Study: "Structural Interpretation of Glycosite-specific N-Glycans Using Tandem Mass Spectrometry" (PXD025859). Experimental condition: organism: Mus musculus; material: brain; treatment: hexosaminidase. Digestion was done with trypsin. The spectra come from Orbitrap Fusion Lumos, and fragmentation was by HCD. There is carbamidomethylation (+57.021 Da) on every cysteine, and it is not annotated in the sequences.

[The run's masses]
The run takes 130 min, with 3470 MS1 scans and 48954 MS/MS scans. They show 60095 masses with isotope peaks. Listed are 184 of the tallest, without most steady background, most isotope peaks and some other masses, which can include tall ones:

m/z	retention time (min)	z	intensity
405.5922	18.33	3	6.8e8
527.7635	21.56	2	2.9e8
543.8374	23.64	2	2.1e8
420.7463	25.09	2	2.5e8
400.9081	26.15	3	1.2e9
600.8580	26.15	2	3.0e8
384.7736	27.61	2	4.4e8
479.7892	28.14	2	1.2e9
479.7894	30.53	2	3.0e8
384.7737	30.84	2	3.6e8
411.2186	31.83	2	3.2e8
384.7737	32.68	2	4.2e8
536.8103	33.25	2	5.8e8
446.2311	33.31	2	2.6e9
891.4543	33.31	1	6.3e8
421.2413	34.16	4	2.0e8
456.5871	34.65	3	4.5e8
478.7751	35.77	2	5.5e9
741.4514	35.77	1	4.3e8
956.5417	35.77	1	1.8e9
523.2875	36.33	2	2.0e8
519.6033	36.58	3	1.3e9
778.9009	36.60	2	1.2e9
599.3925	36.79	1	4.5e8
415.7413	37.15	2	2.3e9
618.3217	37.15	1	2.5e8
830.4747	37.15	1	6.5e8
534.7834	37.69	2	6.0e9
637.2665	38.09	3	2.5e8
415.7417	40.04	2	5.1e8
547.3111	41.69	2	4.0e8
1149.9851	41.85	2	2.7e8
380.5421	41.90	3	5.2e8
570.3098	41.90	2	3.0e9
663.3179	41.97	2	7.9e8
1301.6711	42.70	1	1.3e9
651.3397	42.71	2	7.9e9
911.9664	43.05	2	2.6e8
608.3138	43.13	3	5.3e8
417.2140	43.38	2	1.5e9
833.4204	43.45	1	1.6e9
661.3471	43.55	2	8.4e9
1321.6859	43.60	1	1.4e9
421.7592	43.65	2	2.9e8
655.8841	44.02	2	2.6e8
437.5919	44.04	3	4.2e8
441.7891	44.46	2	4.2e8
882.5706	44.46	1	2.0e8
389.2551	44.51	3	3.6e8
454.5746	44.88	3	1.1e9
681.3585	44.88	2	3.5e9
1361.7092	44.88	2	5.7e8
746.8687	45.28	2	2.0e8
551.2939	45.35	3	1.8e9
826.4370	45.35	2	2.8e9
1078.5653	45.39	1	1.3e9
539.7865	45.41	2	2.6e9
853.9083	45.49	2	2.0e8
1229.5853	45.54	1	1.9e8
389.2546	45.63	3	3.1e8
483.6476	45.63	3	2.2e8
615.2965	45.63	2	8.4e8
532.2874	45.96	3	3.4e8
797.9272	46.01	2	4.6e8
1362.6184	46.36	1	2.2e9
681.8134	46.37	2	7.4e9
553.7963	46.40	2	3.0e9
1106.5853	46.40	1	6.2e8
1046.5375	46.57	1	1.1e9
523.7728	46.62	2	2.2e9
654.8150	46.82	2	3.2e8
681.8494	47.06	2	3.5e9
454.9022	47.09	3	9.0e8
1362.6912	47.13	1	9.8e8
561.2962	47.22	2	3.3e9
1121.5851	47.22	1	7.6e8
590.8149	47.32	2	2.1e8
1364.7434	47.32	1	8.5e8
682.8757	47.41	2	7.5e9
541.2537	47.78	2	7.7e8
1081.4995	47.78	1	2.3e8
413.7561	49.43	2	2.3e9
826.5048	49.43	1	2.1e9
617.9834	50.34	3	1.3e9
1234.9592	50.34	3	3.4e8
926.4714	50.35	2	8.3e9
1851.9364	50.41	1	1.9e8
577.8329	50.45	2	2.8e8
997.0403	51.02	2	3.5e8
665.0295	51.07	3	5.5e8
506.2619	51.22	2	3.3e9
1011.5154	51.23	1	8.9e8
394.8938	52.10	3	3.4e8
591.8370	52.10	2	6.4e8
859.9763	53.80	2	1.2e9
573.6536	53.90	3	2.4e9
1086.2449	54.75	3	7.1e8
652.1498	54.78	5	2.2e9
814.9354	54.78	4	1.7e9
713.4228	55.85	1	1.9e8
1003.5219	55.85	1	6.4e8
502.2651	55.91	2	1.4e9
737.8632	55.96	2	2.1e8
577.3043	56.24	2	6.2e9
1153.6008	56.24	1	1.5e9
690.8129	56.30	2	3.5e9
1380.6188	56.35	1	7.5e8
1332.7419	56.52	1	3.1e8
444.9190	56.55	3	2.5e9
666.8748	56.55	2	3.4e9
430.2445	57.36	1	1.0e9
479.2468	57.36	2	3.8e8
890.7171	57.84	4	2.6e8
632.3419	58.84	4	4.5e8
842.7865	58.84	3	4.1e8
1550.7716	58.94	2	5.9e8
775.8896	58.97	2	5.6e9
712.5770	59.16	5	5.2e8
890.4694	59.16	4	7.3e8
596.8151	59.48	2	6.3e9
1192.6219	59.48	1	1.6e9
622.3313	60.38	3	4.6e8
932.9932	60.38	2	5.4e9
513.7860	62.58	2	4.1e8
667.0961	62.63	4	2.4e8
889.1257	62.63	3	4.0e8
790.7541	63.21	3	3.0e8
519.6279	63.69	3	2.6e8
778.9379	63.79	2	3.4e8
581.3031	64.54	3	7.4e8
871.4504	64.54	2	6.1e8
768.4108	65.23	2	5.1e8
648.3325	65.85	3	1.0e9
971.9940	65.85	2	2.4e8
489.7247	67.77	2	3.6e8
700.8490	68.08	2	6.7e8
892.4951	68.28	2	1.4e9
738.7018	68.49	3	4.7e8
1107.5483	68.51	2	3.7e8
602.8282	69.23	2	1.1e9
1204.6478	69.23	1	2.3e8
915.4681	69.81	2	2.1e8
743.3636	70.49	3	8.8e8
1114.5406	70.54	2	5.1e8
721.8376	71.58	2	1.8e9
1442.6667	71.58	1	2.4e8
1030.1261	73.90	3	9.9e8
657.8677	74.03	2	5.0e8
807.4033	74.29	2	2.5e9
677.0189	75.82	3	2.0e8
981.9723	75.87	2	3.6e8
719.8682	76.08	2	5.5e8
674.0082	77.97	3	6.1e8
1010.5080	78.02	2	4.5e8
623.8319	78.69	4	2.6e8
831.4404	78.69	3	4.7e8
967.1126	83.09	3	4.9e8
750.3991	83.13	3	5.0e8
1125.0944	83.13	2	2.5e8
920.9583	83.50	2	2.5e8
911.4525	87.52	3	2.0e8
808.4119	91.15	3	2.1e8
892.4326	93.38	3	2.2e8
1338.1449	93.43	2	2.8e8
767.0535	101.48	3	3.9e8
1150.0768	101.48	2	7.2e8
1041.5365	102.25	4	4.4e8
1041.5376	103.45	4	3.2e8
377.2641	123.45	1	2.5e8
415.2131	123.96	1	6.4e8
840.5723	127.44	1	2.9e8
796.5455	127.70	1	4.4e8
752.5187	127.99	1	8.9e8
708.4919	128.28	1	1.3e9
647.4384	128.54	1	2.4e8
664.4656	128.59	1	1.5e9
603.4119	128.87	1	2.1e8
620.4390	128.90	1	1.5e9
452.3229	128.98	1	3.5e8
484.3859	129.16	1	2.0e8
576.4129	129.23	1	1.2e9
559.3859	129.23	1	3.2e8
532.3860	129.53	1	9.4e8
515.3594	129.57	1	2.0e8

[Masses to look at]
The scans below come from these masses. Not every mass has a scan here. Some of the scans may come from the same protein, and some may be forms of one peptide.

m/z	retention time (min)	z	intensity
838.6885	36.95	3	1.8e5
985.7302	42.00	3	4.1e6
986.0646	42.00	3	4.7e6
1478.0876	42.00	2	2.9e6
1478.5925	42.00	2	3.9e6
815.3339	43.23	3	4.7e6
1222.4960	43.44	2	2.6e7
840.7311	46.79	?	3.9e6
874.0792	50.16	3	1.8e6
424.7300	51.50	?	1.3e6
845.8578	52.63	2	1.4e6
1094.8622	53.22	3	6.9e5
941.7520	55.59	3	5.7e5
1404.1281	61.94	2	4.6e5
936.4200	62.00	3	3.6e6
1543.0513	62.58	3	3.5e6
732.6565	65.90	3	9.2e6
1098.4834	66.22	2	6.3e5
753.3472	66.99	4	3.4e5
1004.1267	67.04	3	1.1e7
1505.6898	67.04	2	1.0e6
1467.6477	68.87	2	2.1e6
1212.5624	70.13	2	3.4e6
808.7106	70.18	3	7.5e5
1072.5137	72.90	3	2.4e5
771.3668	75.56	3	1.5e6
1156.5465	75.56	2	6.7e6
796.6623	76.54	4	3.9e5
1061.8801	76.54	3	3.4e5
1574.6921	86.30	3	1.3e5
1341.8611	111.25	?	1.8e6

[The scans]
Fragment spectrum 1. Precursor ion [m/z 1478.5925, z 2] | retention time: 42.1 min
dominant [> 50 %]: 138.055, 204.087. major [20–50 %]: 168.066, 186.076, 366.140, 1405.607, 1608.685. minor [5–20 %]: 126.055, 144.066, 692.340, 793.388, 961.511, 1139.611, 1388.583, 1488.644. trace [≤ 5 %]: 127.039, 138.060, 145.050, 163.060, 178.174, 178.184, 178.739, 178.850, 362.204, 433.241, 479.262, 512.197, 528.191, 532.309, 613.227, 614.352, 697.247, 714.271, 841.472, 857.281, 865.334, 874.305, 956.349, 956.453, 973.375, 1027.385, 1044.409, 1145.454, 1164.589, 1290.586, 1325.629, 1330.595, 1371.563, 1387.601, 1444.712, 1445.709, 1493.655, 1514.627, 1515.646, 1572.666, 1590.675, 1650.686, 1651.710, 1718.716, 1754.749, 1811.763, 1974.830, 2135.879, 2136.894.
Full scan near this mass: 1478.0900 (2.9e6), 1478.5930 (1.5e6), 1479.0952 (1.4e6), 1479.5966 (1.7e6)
Match: DYGNYTCVATNK with an N-glycan of about 1550 Da, composition not settled, taking the precursor as the M+1 isotope peak, probability 90%
Labelled peaks: HexNAc fragment 138.055; HexNAc fragment 144.066; HexNAc-2H2O 168.066; HexNAc-H2O 186.076; HexNAc 204.087; y3 362.204; HexHexNAc 366.140; y4 433.241; HexHexNAcFuc 512.197; Hex2HexNAc 528.191; y5 532.309; b5 613.227; y6 692.340; b6-NH3 697.247; b6 714.271; y7 793.388; b7-NH3 857.281; b7 874.305; b8-NH3 956.349; y8 956.453; b8 973.375; b9-NH3 1027.385; b9 1044.409; b10 1145.454; y11 1290.586; Y0 1405.607; Y1 1608.685; Y1+Fuc 1754.749; Y2 1811.763; Y4 2135.879; Y4 isotope 2136.894

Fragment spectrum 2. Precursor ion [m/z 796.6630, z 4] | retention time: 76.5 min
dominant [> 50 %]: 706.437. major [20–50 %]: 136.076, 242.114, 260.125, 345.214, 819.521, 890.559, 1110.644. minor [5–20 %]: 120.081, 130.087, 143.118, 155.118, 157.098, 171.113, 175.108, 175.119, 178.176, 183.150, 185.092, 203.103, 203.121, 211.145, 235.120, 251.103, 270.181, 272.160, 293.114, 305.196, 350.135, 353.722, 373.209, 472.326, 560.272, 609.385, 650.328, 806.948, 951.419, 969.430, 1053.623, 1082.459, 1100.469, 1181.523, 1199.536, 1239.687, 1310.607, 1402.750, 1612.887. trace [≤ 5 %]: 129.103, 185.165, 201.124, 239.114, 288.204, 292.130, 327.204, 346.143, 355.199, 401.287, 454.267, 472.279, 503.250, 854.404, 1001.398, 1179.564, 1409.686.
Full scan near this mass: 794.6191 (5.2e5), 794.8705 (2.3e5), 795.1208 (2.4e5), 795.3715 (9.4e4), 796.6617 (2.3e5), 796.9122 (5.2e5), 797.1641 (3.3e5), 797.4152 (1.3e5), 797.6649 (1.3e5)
Match: TTGIVMDSGDGVTHTVPIYEGYALPHAILR, probability 99%
Labelled peaks: GV-CO internal 129.103; Y immonium 136.076; GI-CO internal 143.118; GV internal 157.098; GI internal 171.113; a2 175.108; y1 175.119; PI-CO internal 183.150; b2-H2O 185.092; VT internal 201.124; b2 203.103; PI internal 211.145; PH internal 235.120; TH internal 239.114; b3-H2O 242.114; b3 260.125; GIV internal 270.181; TGI internal 272.160; y2 288.204; GYA internal 292.130; YE internal 293.114; y5++ 305.196; a4 345.214; VMD internal 346.143; YEG internal 350.135; y6++ 353.722; b4-H2O 355.199; b4 373.209; y3 401.287; b5-H2O 454.267; b5 472.279; y4 472.326; PIYE internal 503.250; PIYEG internal 560.272; y5 609.385; y6 706.437; y14++ 806.948; y7 819.521; y8 890.559; y9 1053.623; y10 1110.644; y11 1239.687; y12 1402.750; y14 1612.887

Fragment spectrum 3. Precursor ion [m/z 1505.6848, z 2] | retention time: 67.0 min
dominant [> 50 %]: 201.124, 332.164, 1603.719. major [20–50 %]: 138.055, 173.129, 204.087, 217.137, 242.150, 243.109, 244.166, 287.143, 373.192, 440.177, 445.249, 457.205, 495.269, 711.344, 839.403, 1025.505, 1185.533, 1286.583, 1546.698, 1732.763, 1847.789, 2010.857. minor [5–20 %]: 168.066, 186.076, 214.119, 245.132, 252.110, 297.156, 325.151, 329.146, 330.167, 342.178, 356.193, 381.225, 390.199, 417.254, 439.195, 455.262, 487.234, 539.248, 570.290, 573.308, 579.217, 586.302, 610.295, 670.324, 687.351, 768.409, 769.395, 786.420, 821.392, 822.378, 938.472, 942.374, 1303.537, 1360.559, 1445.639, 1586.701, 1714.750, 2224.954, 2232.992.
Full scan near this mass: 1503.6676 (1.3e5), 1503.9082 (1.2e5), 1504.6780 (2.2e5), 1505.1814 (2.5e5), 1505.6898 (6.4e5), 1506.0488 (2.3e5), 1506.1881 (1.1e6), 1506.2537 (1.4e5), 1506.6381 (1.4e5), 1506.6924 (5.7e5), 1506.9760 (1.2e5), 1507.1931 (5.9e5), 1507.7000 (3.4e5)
Match: SIMIQNVDVYDEGPYTCSVQTDNHPK, probability 99%
Labelled peaks: a2 173.129; b2 201.124; NV internal 214.119; IM-CO internal 217.137; IQ internal 242.150; QN internal 243.109; y2 244.166; IM internal 245.132; NH internal 252.110; NVD internal 329.146; b3 332.164; QNV internal 342.178; IQN internal 356.193; MIQ internal 373.192; y3 381.225; a4 417.254; b4 445.249; IQNV internal 455.262; QNVD internal 457.205; MIQN internal 487.234; y4 495.269; b5 573.308; y5 610.295; b6-NH3 670.324; b6 687.351; y6 711.344; b7-H2O 768.409; b7-NH3 769.395; b7 786.420; y7-H2O 821.392; y7-NH3 822.378; y7 839.403; y8 938.472; y9 1025.505; y10 1185.533; y11 1286.583; y13 1546.698; y14-NH3 1586.701; y14 1603.719; y15-H2O 1714.750; y15 1732.763; y16 1847.789; y17 2010.857; y19 2224.954

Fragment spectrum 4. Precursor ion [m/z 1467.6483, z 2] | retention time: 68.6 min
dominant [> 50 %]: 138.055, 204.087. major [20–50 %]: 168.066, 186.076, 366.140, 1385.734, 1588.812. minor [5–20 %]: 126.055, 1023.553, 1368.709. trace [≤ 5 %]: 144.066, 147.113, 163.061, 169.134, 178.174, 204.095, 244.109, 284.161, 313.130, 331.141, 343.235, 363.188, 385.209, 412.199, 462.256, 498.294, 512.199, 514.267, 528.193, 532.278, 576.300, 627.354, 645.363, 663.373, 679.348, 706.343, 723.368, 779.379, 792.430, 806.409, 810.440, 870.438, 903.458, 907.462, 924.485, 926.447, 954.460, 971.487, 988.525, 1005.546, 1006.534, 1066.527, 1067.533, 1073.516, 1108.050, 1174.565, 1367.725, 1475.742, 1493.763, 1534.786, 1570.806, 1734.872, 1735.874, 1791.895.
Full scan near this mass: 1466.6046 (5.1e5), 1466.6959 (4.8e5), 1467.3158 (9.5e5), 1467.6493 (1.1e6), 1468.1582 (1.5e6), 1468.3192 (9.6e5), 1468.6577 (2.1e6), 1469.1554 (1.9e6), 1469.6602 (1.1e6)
Match: LSTLTFFNVSEK, glycosylated (about 1549 Da of glycan, composition uncertain), probability 90%
Labelled peaks: HexNAc fragment 138.055; HexNAc fragment 144.066; y1 147.113; HexNAc-2H2O 168.066; HexNAc-H2O 186.076; HexNAc 204.087; b3-H2O 284.161; y3 363.188; HexHexNAc 366.140; y4 462.256; b5-H2O 498.294; Hex2HexNAc 528.193; y5 576.300; b6-H2O 645.363; b6 663.373; y6-NH3 706.343; y6 723.368; b7-H2O 792.430; b7 810.440; y7 870.438; b8-NH3 907.462; b8 924.485; y8-NH3 954.460; y8 971.487; b9-H2O 1005.546; b9-NH3 1006.534; b9 1023.553; y9-NH3 1067.533; Y0 1385.734; Y1 1588.812; Y2 1791.895

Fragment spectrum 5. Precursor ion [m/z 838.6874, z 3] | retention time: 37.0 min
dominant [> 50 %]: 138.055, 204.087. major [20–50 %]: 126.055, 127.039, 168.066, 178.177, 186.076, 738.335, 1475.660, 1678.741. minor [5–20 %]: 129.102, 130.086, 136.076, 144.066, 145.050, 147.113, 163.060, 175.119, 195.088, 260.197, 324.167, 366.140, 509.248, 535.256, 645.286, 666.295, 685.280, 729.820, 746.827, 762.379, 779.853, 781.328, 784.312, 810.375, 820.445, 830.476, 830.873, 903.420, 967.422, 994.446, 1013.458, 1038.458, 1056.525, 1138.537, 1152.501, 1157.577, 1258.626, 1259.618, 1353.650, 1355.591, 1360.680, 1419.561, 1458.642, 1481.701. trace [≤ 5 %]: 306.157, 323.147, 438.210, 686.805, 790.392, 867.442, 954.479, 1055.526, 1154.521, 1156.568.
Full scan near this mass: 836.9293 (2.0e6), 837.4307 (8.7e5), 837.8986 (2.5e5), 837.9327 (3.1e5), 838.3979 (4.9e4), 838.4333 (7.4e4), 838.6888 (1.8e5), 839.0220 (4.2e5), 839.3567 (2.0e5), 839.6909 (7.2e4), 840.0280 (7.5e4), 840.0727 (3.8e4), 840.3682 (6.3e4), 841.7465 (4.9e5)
Match: VSHNASVDMCDLK, glycosylated (about 1038 Da of glycan, composition uncertain), probability 90%
Labelled peaks: y1-H2O 129.102; y1-NH3 130.086; HexNAc fragment 138.055; HexNAc fragment 144.066; y1 147.113; HexNAc-2H2O 168.066; HexNAc-H2O 186.076; HexNAc 204.087; y2 260.197; b3-H2O 306.157; HNA internal 323.147; b3 324.167; HexHexNAc 366.140; b4 438.210; b5 509.248; y4 535.256; y11++ 645.286; y5 666.295; Y0++ 738.335; y6 781.328; b8 810.375; y8 967.422; y9 1038.458; y10 1152.501; Y0 1475.660; Y1 1678.741

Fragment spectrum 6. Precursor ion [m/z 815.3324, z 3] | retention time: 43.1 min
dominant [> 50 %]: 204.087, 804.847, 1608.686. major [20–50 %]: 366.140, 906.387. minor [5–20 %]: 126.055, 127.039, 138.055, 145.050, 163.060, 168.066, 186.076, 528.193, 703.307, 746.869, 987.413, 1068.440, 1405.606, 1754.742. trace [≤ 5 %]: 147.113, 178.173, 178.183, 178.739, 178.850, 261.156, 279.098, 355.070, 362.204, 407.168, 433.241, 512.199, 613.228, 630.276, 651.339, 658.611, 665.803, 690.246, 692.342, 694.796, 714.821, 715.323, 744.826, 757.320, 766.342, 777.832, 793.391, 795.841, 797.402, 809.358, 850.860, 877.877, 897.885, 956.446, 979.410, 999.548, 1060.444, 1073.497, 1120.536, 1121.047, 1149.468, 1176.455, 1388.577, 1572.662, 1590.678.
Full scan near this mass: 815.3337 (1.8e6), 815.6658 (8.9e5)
Match: DYGN[Glycan:HexNAc2Hex3Fuc1]YTCVATNK, probability 90%
Labelled peaks: HexNAc fragment 138.055; y1 147.113; HexNAc-2H2O 168.066; HexNAc-H2O 186.076; HexNAc 204.087; y2 261.156; b2 279.098; y3 362.204; HexHexNAc 366.140; y4 433.241; HexHexNAcFuc 512.199; Hex2HexNAc 528.193; b5 613.228; Y3+++ 658.611; y6 692.342; Y0++ 703.307; y7 793.391; Y1++ 804.847; Y1+Fuc++ 877.877; Y2++ 906.387; y8 956.446; Y2+Fuc++ 979.410; Y3++ 987.413; Y4++ 1068.440; Y5++ 1149.468; Y0 1405.606; Y1 1608.686; Y1+Fuc 1754.742

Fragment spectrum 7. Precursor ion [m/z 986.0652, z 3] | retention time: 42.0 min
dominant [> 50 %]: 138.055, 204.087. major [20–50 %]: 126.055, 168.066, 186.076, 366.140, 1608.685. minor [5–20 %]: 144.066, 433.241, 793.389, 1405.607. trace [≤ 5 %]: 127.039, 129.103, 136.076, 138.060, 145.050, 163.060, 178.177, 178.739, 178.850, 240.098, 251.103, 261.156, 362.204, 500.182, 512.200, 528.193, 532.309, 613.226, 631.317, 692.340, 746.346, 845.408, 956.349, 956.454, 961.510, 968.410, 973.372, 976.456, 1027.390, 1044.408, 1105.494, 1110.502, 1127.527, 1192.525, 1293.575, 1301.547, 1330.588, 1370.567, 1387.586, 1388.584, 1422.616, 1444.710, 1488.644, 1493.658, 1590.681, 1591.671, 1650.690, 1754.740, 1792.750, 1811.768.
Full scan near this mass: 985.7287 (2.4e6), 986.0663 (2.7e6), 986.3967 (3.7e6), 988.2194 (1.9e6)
Match: DYGNYTCVATNK with an N-glycan of about 1550 Da, composition not settled, taking the precursor as the M+1 isotope peak, probability 90%
Labelled peaks: y1-H2O 129.103; Y immonium 136.076; HexNAc fragment 138.055; HexNAc fragment 144.066; HexNAc-2H2O 168.066; HexNAc-H2O 186.076; HexNAc 204.087; a2 251.103; y2 261.156; y3 362.204; HexHexNAc 366.140; y4 433.241; HexHexNAcFuc 512.200; Hex2HexNAc 528.193; y5 532.309; b5 613.226; y6 692.340; y7 793.389; b8-NH3 956.349; y8 956.454; b8 973.372; b9-NH3 1027.390; b9 1044.408; Y0 1405.607; Y1 1608.685; Y1+Fuc 1754.740; Y2 1811.768

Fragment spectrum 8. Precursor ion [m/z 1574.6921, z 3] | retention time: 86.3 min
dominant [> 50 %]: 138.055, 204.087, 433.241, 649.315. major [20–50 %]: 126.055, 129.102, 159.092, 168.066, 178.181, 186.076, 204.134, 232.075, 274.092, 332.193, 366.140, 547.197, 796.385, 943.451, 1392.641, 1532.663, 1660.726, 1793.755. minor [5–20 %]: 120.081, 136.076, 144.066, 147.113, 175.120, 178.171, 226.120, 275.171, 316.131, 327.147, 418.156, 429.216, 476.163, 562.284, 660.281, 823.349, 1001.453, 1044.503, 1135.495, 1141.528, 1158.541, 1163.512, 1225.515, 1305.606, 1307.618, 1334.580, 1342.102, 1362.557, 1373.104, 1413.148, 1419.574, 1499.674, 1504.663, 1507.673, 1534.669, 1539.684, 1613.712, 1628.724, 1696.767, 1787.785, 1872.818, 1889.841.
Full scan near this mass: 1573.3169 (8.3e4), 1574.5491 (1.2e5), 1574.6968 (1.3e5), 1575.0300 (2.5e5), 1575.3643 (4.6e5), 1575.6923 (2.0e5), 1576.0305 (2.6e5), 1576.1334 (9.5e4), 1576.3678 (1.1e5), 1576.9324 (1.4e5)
Match: not identified

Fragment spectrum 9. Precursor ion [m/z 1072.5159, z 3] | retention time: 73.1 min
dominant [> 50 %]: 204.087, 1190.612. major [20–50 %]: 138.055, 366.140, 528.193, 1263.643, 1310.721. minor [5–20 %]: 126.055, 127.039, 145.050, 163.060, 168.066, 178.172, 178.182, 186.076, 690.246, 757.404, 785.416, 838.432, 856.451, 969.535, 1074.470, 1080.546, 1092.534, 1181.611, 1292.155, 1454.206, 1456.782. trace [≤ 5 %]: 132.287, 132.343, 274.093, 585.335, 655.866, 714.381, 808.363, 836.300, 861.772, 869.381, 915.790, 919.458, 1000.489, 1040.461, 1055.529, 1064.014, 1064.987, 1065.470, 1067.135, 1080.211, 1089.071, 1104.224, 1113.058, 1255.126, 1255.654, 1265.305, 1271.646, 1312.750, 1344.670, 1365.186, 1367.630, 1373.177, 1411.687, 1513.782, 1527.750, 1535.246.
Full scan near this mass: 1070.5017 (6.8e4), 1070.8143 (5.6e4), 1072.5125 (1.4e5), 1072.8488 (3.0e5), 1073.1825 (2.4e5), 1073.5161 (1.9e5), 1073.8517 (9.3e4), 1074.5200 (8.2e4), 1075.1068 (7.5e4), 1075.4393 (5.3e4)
Match: ELSQWHNLTVIAAEINNPK carrying about 1038 Da of N-glycan of unsettled composition, probability 90%
Labelled peaks: HexNAc fragment 138.055; HexNAc-2H2O 168.066; HexNAc-H2O 186.076; HexNAc 204.087; HexHexNAc 366.140; Hex2HexNAc 528.193; y5 585.335; y6 714.381; y7 785.416; y8 856.451; Y2+++ 861.772; Y3+++ 915.790; y9 969.535; Y0++ 1089.071; Y1+Fuc++ 1263.643; Y2++ 1292.155; Y2+Fuc++ 1365.186; Y3++ 1373.177; Y4++ 1454.206

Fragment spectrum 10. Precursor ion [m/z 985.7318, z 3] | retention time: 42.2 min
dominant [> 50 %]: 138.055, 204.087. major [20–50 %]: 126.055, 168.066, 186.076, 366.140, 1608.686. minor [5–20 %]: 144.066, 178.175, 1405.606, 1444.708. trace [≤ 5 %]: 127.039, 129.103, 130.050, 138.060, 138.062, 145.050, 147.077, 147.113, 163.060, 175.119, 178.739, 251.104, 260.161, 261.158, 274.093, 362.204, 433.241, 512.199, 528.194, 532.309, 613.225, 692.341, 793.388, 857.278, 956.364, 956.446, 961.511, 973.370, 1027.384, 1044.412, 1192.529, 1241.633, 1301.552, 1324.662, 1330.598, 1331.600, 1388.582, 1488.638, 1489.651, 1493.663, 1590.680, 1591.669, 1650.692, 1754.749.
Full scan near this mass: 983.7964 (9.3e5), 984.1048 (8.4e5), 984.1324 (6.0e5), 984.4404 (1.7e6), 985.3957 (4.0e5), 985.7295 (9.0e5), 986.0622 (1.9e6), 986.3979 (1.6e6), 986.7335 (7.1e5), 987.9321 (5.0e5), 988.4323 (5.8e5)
Match: DYGNYTCVATNK carrying about 1550 Da of N-glycan of unsettled composition, probability 90%
Labelled peaks: y1-H2O 129.103; HexNAc fragment 138.055; HexNAc fragment 144.066; y1 147.113; HexNAc-2H2O 168.066; HexNAc-H2O 186.076; HexNAc 204.087; a2 251.104; y2 261.158; y3 362.204; HexHexNAc 366.140; y4 433.241; HexHexNAcFuc 512.199; Hex2HexNAc 528.194; y5 532.309; b5 613.225; y6 692.341; y7 793.388; b7-NH3 857.278; y8 956.446; b8 973.370; b9-NH3 1027.384; b9 1044.412; Y0 1405.606; Y1 1608.686; Y1+Fuc 1754.749

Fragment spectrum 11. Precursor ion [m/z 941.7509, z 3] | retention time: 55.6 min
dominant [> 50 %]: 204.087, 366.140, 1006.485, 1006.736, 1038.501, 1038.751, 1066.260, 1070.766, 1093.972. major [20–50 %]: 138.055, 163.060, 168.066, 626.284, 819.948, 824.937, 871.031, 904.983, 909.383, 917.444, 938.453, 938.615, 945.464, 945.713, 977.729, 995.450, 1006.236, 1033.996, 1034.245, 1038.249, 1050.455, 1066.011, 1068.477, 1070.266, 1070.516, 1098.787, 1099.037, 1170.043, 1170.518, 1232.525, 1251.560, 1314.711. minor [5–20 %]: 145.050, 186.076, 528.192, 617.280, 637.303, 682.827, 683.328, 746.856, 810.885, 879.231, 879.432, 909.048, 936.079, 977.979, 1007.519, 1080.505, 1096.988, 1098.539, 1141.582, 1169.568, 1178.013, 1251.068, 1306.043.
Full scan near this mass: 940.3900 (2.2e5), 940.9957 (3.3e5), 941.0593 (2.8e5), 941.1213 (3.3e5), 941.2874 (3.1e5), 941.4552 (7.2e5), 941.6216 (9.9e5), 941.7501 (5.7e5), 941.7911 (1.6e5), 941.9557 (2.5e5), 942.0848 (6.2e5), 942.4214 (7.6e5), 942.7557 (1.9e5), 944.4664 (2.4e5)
Match: LVM[Oxidation]NYSSSSQEMGDHQYTIICSEK, probability 60%
Labelled peaks: b5 637.303; y22+++ 871.031; p-NH3+++ 936.079; y18++ 1050.455; y19++ 1093.972; y21++ 1232.525; y22++ 1306.043

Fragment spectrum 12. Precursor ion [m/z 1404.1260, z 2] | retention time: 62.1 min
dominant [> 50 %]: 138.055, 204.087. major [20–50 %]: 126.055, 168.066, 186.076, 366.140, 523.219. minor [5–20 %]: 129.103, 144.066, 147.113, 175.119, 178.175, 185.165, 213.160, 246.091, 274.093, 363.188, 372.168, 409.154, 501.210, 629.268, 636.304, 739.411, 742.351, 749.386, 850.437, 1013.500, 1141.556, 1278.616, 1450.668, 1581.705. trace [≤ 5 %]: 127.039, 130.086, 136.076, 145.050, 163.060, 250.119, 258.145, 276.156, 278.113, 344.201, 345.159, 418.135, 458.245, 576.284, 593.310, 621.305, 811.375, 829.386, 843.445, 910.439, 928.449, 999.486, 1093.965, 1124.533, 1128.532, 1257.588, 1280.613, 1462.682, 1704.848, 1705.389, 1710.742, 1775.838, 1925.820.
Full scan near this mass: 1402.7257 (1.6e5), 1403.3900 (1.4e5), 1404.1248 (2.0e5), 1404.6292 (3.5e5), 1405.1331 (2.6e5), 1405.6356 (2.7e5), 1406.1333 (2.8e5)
Match: LVMNYSSSSQEMGDHQYTIICSEK, probability 99%
Labelled peaks: y1-H2O 129.103; y1-NH3 130.086; Y immonium 136.076; y1 147.113; a2 185.165; b2 213.160; y2-H2O 258.145; y2 276.156; b3 344.201; VMN internal 345.159; y3 363.188; MNY internal 409.154; b4 458.245; y4 523.219; a5 593.310; b5 621.305; y5 636.304; y6 749.386; y7 850.437; y8 1013.500; y19++ 1093.965; y9-NH3 1124.533; y9 1141.556; y10 1278.616; y12 1450.668; y13 1581.705; y14 1710.742; y16 1925.820

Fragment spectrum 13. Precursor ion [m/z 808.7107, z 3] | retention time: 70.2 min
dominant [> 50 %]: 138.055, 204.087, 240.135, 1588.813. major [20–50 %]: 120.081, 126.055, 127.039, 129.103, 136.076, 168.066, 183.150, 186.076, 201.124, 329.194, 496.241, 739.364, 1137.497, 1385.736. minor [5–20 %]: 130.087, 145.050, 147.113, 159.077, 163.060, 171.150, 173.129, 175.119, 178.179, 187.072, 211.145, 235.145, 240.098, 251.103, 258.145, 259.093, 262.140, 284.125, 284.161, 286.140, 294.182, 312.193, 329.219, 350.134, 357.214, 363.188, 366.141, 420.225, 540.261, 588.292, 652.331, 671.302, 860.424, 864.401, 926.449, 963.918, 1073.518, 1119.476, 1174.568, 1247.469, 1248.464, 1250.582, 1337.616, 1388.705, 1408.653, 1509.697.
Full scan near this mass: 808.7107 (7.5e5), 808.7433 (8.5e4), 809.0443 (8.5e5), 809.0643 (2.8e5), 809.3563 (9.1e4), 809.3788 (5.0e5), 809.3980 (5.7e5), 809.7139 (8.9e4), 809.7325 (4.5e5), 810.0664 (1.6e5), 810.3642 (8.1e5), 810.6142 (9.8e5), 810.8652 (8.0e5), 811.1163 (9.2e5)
Match: LSTLTFFNVSEK carrying about 1038 Da of N-glycan of unsettled composition, probability 90%
Labelled peaks: F immonium 120.081; y1-H2O 129.103; y1-NH3 130.087; HexNAc fragment 138.055; y1 147.113; HexNAc-2H2O 168.066; a2 173.129; HexNAc-H2O 186.076; b2 201.124; HexNAc 204.087; y2-H2O 258.145; b3-H2O 284.161; y3 363.188; HexHexNAc 366.141; Y0 1385.736; Y1 1588.813

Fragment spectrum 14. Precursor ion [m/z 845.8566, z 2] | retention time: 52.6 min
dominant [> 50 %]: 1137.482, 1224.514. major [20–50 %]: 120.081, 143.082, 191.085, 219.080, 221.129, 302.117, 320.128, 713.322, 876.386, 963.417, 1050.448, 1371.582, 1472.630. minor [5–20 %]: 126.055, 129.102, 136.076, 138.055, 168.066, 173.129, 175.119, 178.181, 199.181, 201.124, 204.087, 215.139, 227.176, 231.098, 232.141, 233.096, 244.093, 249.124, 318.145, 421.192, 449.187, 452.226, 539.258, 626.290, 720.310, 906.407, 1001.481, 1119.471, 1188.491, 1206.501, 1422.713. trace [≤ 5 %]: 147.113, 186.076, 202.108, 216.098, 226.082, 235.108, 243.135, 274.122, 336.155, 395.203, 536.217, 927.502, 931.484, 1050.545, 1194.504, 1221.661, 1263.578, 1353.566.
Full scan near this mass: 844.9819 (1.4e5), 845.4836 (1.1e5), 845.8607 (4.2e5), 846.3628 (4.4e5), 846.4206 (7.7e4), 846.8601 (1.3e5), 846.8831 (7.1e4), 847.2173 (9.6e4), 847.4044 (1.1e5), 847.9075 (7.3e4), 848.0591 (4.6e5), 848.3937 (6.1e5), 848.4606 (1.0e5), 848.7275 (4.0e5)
Match: SMTFSSSSYSSSGYGR, probability 99%
Labelled peaks: F immonium 120.081; Y immonium 136.076; y1 175.119; a2 191.085; b2 219.080; TF-CO internal 221.129; y2 232.141; MT internal 233.096; FS internal 235.108; TF internal 249.124; b3-H2O 302.117; TFS-H2O internal 318.145; b3 320.128; TFS internal 336.155; y3 395.203; b4-H2O 449.187; y4 452.226; b5-H2O 536.217; y5 539.258; y6 626.290; y7 713.322; y8 876.386; y9 963.417; y10 1050.448; y11-H2O 1119.471; y11 1137.482; y12-H2O 1206.501; y12 1224.514; y13-H2O 1353.566; y13 1371.582; y14 1472.630

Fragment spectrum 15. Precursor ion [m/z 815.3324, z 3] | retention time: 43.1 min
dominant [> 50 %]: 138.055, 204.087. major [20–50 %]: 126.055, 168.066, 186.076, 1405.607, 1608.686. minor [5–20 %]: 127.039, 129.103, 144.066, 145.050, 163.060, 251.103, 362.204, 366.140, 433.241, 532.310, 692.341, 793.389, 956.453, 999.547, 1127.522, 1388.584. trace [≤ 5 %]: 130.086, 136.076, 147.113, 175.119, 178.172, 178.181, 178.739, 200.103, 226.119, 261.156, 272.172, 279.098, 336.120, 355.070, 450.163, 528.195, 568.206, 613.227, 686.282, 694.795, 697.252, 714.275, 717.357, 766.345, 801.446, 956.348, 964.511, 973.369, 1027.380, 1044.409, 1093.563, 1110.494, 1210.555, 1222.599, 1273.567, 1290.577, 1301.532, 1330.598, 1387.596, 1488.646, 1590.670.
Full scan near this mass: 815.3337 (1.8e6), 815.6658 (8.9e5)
Match: DYGN[Glycan:HexNAc2Hex3Fuc1]YTCVATNK, probability 90%
Labelled peaks: y1-H2O 129.103; y1-NH3 130.086; Y immonium 136.076; HexNAc fragment 138.055; HexNAc fragment 144.066; y1 147.113; HexNAc-2H2O 168.066; HexNAc-H2O 186.076; HexNAc 204.087; a2 251.103; y2 261.156; b2 279.098; b3 336.120; y3 362.204; HexHexNAc 366.140; y4 433.241; b4 450.163; Hex2HexNAc 528.195; y5 532.310; b5 613.227; a6 686.282; y6 692.341; b6-NH3 697.252; b6 714.275; y7 793.389; b8-NH3 956.348; y8 956.453; b8 973.369; b9-NH3 1027.380; b9 1044.409; y10-NH3 1110.494; y10 1127.522; y11 1290.577; Y0 1405.607; Y1 1608.686

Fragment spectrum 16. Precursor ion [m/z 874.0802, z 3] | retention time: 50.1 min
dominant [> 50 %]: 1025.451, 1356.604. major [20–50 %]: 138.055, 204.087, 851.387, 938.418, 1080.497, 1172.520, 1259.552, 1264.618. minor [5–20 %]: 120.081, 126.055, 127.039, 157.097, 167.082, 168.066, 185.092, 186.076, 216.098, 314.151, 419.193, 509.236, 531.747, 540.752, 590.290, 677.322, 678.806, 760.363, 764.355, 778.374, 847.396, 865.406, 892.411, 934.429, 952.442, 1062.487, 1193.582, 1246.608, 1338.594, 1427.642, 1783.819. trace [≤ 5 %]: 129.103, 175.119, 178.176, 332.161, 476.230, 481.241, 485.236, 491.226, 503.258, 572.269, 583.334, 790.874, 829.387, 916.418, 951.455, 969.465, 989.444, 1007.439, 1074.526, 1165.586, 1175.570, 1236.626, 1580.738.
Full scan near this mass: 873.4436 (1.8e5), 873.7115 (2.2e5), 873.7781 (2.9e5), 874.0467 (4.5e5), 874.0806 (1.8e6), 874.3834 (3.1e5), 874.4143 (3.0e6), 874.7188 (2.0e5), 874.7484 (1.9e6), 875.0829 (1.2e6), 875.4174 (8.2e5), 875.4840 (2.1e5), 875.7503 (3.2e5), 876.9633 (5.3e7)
Match: EELHPTASSQLAPSFSSSSSSSSGPR, probability 99%
Labelled peaks: F immonium 120.081; PS-CO internal 157.097; PS-H2O internal 167.082; y1 175.119; PS internal 185.092; SQ internal 216.098; PSF-H2O internal 314.151; PSF internal 332.161; PSFS internal 419.193; a4 481.241; b4-H2O 491.226; y5 503.258; b4 509.236; b10-H2O++ 531.747; b10++ 540.752; PTASSQ internal 572.269; y6 590.290; y7 677.322; y14++ 678.806; b7-H2O 760.363; y8 764.355; b7 778.374; b8-H2O 847.396; y9 851.387; b8 865.406; b9-H2O 934.429; y10 938.418; b9 952.442; y11-H2O 1007.439; y11 1025.451; b10-H2O 1062.487; b10 1080.497; a11 1165.586; y12 1172.520; b11-H2O 1175.570; b11 1193.582; a12 1236.626; b12-H2O 1246.608; y13 1259.552; b12 1264.618; y14-H2O 1338.594; y14 1356.604; y15 1427.642

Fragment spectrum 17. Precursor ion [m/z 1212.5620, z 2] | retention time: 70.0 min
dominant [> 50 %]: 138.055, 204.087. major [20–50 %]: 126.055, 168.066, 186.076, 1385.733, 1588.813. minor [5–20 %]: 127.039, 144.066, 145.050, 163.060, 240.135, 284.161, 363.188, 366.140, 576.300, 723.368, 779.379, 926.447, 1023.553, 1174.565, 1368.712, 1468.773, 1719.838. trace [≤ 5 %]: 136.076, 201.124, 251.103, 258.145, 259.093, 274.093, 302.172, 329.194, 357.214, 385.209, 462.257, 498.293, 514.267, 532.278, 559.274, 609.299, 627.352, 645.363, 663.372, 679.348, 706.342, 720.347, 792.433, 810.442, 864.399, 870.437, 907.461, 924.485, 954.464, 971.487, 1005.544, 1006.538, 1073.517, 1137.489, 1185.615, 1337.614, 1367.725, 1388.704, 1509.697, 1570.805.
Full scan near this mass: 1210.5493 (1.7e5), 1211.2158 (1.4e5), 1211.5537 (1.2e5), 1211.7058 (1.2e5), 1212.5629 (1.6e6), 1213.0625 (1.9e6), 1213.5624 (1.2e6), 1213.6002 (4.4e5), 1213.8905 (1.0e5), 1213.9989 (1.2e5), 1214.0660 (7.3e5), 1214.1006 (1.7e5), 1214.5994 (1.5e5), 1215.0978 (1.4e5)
Match: LSTLTFFNVSEK with an N-glycan of about 1038 Da, composition not settled, probability 90%
Labelled peaks: HexNAc fragment 138.055; HexNAc fragment 144.066; HexNAc-2H2O 168.066; HexNAc-H2O 186.076; b2 201.124; HexNAc 204.087; y2-H2O 258.145; b3-H2O 284.161; b3 302.172; y3 363.188; HexHexNAc 366.140; y4 462.257; b5-H2O 498.293; y5-NH3 559.274; y5 576.300; b6-H2O 645.363; b6 663.372; y6-NH3 706.342; y6 723.368; b7-H2O 792.433; b7 810.442; y7 870.437; b8-NH3 907.461; b8 924.485; y8-NH3 954.464; y8 971.487; b9-H2O 1005.544; b9 1023.553; y10 1185.615; Y0 1385.733; Y1 1588.813

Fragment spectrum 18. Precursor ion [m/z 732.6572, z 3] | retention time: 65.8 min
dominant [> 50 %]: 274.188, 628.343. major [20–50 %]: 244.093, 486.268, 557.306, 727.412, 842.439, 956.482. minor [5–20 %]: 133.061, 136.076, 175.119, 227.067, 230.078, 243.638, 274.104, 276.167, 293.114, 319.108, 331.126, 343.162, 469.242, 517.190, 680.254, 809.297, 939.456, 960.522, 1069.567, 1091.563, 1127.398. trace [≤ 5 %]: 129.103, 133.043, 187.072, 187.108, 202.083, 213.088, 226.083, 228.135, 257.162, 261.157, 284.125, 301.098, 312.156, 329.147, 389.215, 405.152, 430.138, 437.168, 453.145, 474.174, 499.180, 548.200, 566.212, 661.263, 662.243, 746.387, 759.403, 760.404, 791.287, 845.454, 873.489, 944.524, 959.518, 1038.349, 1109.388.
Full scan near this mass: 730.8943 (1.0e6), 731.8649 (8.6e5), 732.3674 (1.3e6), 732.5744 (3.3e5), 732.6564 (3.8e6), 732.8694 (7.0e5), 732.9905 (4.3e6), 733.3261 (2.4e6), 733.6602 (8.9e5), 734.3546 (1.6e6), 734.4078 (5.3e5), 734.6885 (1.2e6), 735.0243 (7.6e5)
Match: DQSGEYECSALNDVAAPDVR, probability 99%
Labelled peaks: C(cam) immonium 133.043; Y immonium 136.076; y1 175.119; GE internal 187.072; ND-CO internal 202.083; PD internal 213.088; b2-H2O 226.083; b2-NH3 227.067; LN internal 228.135; ND internal 230.078; y4++ 243.638; b2 244.093; y2-NH3 257.162; SGE internal 274.104; y2 274.188; APD internal 284.125; EY internal 293.114; CSA-H2O internal 301.098; PDV internal 312.156; CSA internal 319.108; NDV internal 329.147; b3 331.126; LND internal 343.162; y3 389.215; SGEY internal 437.168; YEC internal 453.145; y4-NH3 469.242; y4 486.268; b5-H2O 499.180; b5 517.190; y5 557.306; y6 628.343; b6-H2O 662.243; b6 680.254; y7 727.412; b7-H2O 791.287; b7 809.297; y8 842.439; y9-NH3 939.456; y9 956.482; b9-H2O 1038.349; y10 1069.567; b10-H2O 1109.388; b10 1127.398

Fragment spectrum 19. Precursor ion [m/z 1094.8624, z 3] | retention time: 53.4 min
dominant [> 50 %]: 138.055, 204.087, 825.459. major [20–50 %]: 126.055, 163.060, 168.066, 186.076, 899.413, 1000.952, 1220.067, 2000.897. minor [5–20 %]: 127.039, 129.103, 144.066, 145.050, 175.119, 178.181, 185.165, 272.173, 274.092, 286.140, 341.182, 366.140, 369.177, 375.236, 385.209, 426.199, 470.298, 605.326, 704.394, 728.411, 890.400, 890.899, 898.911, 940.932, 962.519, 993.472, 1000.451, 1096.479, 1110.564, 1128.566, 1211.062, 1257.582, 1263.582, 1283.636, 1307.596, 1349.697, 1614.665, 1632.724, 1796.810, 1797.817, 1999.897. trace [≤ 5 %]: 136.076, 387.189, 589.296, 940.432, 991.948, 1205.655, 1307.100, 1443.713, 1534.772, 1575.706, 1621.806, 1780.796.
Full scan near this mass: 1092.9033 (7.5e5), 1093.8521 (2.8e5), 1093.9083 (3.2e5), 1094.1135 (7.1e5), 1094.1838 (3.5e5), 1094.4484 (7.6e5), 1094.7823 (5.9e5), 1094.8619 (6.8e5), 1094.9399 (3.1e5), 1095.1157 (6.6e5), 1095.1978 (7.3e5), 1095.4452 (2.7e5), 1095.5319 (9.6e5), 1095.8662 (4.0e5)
Match: VLDGLTASSPGSGSSSGSNSGGAGSGSVHPGGTAGLPR, probability 90%
Labelled peaks: y1 175.119; a2 185.165; y2 272.173; LDG internal 286.140; b4 385.209; DGLT internal 387.189; y8 728.411; y9 825.459; y10 962.519; y29-H2O++ 1211.062; y29++ 1220.067; y30++ 1263.582; y31++ 1307.100; y31++ isotope 1307.596; y15 1349.697; y18 1534.772; y19 1621.806

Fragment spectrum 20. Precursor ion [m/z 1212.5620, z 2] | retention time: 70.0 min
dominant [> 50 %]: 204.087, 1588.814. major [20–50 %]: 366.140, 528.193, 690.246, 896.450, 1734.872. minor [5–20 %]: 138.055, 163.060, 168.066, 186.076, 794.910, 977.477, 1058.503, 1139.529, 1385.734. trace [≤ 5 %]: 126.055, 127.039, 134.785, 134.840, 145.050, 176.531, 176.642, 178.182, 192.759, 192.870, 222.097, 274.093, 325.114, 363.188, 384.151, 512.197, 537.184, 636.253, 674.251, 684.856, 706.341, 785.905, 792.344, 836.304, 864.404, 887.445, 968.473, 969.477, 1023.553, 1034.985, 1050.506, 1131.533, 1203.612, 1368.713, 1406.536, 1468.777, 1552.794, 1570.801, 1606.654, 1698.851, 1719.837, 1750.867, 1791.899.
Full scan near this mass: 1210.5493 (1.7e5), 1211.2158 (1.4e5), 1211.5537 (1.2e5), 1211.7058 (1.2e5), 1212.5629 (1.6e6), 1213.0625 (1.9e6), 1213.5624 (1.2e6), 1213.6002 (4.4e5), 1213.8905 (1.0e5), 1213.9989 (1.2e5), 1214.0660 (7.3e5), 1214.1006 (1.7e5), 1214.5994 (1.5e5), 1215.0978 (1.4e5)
Match: not identified

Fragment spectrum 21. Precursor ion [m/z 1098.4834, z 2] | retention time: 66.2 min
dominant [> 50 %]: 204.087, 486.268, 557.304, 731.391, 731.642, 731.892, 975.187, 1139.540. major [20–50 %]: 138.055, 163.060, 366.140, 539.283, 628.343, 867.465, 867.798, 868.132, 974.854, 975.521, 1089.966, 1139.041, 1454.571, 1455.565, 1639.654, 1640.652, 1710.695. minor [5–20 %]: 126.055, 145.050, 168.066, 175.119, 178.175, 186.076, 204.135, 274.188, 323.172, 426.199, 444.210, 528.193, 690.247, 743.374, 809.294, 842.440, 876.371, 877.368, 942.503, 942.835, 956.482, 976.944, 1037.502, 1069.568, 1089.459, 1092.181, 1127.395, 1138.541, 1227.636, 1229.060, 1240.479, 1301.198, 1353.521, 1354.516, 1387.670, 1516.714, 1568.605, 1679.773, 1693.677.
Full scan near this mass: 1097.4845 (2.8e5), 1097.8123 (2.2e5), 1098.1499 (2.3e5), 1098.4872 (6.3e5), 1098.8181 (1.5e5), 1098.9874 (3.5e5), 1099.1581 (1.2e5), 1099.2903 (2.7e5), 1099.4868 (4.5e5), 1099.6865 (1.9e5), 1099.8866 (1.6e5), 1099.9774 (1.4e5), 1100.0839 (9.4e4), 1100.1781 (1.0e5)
Same neutral mass as scan 18, in a different charge state and at about the same time. The peaks in common include that scan's y1, y2, y4, y5, y6, y8, y9 and y10.
Match: DQSGEYECSALNDVAAPDVR, probability 99%
Labelled peaks: y1 175.119; y2 274.188; y4 486.268; y5 557.304; y6 628.343; b7 809.294; y8 842.440; y9 956.482; y18++ 976.944; y10 1069.568; p-NH3++ 1089.966; b10 1127.395; y12 1227.636; b11 1240.479; b12 1354.516; y13 1387.670; y14 1516.714; b14 1568.605; b15 1639.654; y15 1679.773; b16-NH3 1693.677; b16 1710.695
Further peaks fit a co-eluting peptide: DNLTLWTSDM[Oxidation]QGDGEEQNK (2+, m/z 1098.98): b4 444.210; b6 743.374; y8 876.371; y12 1353.521; y13 1454.571; y14 1640.652

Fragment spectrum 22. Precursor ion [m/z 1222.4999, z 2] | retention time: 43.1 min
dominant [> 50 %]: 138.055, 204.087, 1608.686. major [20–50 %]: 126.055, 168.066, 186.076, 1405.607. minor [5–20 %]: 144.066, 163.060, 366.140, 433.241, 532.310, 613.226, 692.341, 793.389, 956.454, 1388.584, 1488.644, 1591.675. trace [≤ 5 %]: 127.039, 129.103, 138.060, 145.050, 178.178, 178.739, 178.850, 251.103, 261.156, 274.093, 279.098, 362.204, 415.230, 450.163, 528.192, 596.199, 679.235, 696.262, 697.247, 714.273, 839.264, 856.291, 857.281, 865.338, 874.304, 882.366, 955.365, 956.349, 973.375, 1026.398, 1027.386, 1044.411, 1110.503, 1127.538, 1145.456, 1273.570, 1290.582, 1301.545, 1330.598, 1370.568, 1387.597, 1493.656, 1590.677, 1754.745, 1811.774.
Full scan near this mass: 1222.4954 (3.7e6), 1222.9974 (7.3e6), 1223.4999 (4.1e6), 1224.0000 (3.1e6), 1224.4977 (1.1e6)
Match: DYGN[Glycan:HexNAc2Hex3Fuc1]YTCVATNK, probability 90%
Labelled peaks: y1-H2O 129.103; HexNAc fragment 138.055; HexNAc fragment 144.066; HexNAc-2H2O 168.066; HexNAc-H2O 186.076; HexNAc 204.087; a2 251.103; y2 261.156; b2 279.098; y3 362.204; HexHexNAc 366.140; y4-H2O 415.230; y4 433.241; b4 450.163; Hex2HexNAc 528.192; y5 532.310; b5-NH3 596.199; b5 613.226; y6 692.341; b6-H2O 696.262; b6-NH3 697.247; b6 714.273; y7 793.389; b7-H2O 856.291; b7-NH3 857.281; b7 874.304; b8-H2O 955.365; b8-NH3 956.349; y8 956.454; b8 973.375; b9-H2O 1026.398; b9-NH3 1027.386; b9 1044.411; b10 1145.456; y11 1290.582; Y0 1405.607; Y1 1608.686; Y1+Fuc 1754.745; Y2 1811.774

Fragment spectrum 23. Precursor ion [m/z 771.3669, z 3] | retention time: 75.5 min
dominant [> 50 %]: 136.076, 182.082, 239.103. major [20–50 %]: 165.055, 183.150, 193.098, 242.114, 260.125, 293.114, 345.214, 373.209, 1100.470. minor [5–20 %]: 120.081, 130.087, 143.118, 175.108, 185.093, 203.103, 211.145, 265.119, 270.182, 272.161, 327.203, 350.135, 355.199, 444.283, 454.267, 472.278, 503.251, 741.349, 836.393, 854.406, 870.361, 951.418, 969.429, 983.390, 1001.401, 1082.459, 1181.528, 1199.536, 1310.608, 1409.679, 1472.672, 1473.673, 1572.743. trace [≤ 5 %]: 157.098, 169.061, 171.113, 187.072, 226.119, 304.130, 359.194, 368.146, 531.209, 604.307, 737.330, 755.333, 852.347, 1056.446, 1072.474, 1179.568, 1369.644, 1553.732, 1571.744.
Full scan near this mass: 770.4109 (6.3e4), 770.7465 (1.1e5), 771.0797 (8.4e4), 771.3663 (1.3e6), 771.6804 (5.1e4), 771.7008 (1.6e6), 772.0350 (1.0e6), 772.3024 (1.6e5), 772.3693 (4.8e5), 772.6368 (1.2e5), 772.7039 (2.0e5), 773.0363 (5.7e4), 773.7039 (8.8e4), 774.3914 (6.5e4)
Relative to scan 2, this peptide measures about 871.54 Da lighter. The peaks in common include that scan's b2, b3, b4 and b5. Shifted by that mass: that scan's y9 to 182.082 (y1 here), y10 to 239.103 (y2 here), y11 to 368.146 (y3 here), y12 to 531.209 (y4 here), y14 to 741.349 (y6 here).
Match: TTGIVMDSGDGVTHTVPIYEGY, probability 99%
Labelled peaks: Y immonium 136.076; GI-CO internal 143.118; GV internal 157.098; EG-H2O internal 169.061; GI internal 171.113; a2 175.108; y1 182.082; PI-CO internal 183.150; b2-H2O 185.093; EG internal 187.072; b2 203.103; PI internal 211.145; y2 239.103; b3-H2O 242.114; b3 260.125; YE-CO internal 265.119; GIV internal 270.182; TGI internal 272.161; YE internal 293.114; a4 345.214; y3-H2O 350.135; b4-H2O 355.199; y3 368.146; b4 373.209; a5 444.283; b5-H2O 454.267; b5 472.278; PIYE internal 503.251; y4 531.209; y6 741.349; y10 1179.568; b15 1472.672; b15 isotope 1473.673; b16-H2O 1553.732; b16 1571.744; b16 isotope 1572.743

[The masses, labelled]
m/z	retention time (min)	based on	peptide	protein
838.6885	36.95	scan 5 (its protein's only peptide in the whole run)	VSHNASVDMCDLK carrying about 1038 Da of N-glycan of unsettled composition	Adgrg1 (rests on one peptide)
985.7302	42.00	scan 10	DYGNYTCVATNK carrying about 1550 Da of N-glycan of unsettled composition	OPCML
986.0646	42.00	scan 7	DYGNYTCVATNK with an N-glycan of about 1550 Da, composition not settled, taking the precursor as the M+1 isotope peak	OPCML
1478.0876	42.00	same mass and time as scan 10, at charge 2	DYGNYTCVATNK plus an N-glycan near 1550 Da; its composition is open	OPCML
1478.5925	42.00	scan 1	DYGNYTCVATNK carrying about 1550 Da of N-glycan of unsettled composition, taking the precursor as the M+1 isotope peak	OPCML
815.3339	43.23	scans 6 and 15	DYGN[Glycan:HexNAc2Hex3Fuc1]YTCVATNK	OPCML
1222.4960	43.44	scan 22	DYGN[Glycan:HexNAc2Hex3Fuc1]YTCVATNK	OPCML
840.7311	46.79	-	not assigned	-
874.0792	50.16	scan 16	EELHPTASSQLAPSFSSSSSSSSGPR	Sipa1l1
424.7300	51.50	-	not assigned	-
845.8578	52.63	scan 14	SMTFSSSSYSSSGYGR	Plec
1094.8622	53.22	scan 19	VLDGLTASSPGSGSSSGSNSGGAGSGSVHPGGTAGLPR	Stxbp5l
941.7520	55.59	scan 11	LVM[Oxidation]NYSSSSQEMGDHQYTIICSEK (uncertain)	Stxbp5l, if the peptide is right
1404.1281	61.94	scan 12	LVMNYSSSSQEMGDHQYTIICSEK	Stxbp5l
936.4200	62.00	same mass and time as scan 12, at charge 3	LVMNYSSSSQEMGDHQYTIICSEK	Stxbp5l
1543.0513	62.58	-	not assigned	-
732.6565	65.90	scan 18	DQSGEYECSALNDVAAPDVR	OPCML
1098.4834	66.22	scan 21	DQSGEYECSALNDVAAPDVR	OPCML
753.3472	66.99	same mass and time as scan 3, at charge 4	SIMIQNVDVYDEGPYTCSVQTDNHPK	OPCML
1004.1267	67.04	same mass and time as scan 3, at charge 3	SIMIQNVDVYDEGPYTCSVQTDNHPK	OPCML
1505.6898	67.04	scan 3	SIMIQNVDVYDEGPYTCSVQTDNHPK	OPCML
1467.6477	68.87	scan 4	LSTLTFFNVSEK carrying about 1549 Da of N-glycan of unsettled composition	OPCML
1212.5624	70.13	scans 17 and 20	LSTLTFFNVSEK with an N-glycan of about 1038 Da, composition not settled	OPCML
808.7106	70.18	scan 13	LSTLTFFNVSEK, glycosylated (about 1038 Da of glycan, composition uncertain)	OPCML
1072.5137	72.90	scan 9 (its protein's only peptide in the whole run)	ELSQWHNLTVIAAEINNPK carrying about 1038 Da of N-glycan of unsettled composition	Cdh10 (rests on one peptide)
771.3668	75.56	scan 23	TTGIVMDSGDGVTHTVPIYEGY	Actg1 (or a close relative)
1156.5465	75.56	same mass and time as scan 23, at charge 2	TTGIVMDSGDGVTHTVPIYEGY	Actg1 (or a close relative)
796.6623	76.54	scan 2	TTGIVMDSGDGVTHTVPIYEGYALPHAILR	Actg1 (or a close relative)
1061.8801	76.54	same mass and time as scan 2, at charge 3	TTGIVMDSGDGVTHTVPIYEGYALPHAILR	Actg1 (or a close relative)
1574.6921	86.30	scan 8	not assigned	-
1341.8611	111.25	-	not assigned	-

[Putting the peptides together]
- Scans 1, 3, 4, 6, 7, 10, 13, 15, 17, 18, 21 and 22: 4 peptides of Opioid-binding protein/cell adhesion molecule (OPCML, P11834, Bos taurus). These scans cover residues 99-124, 195-214 and 278-301 of its 345 residues.
- Scans 2 and 23: 2 peptides of Actin, cytoplasmic 2 (Actg1, P63260). These scans cover residues 148-177 of its 375 residues. Each could also come from a close relative.
- Scans 12 and 19: 2 peptides of Syntaxin-binding protein 5-like (Stxbp5l, Q5DQR4). These scans cover residues 9-46 and 932-955 of its 1185 residues. Scan 11 may belong here too.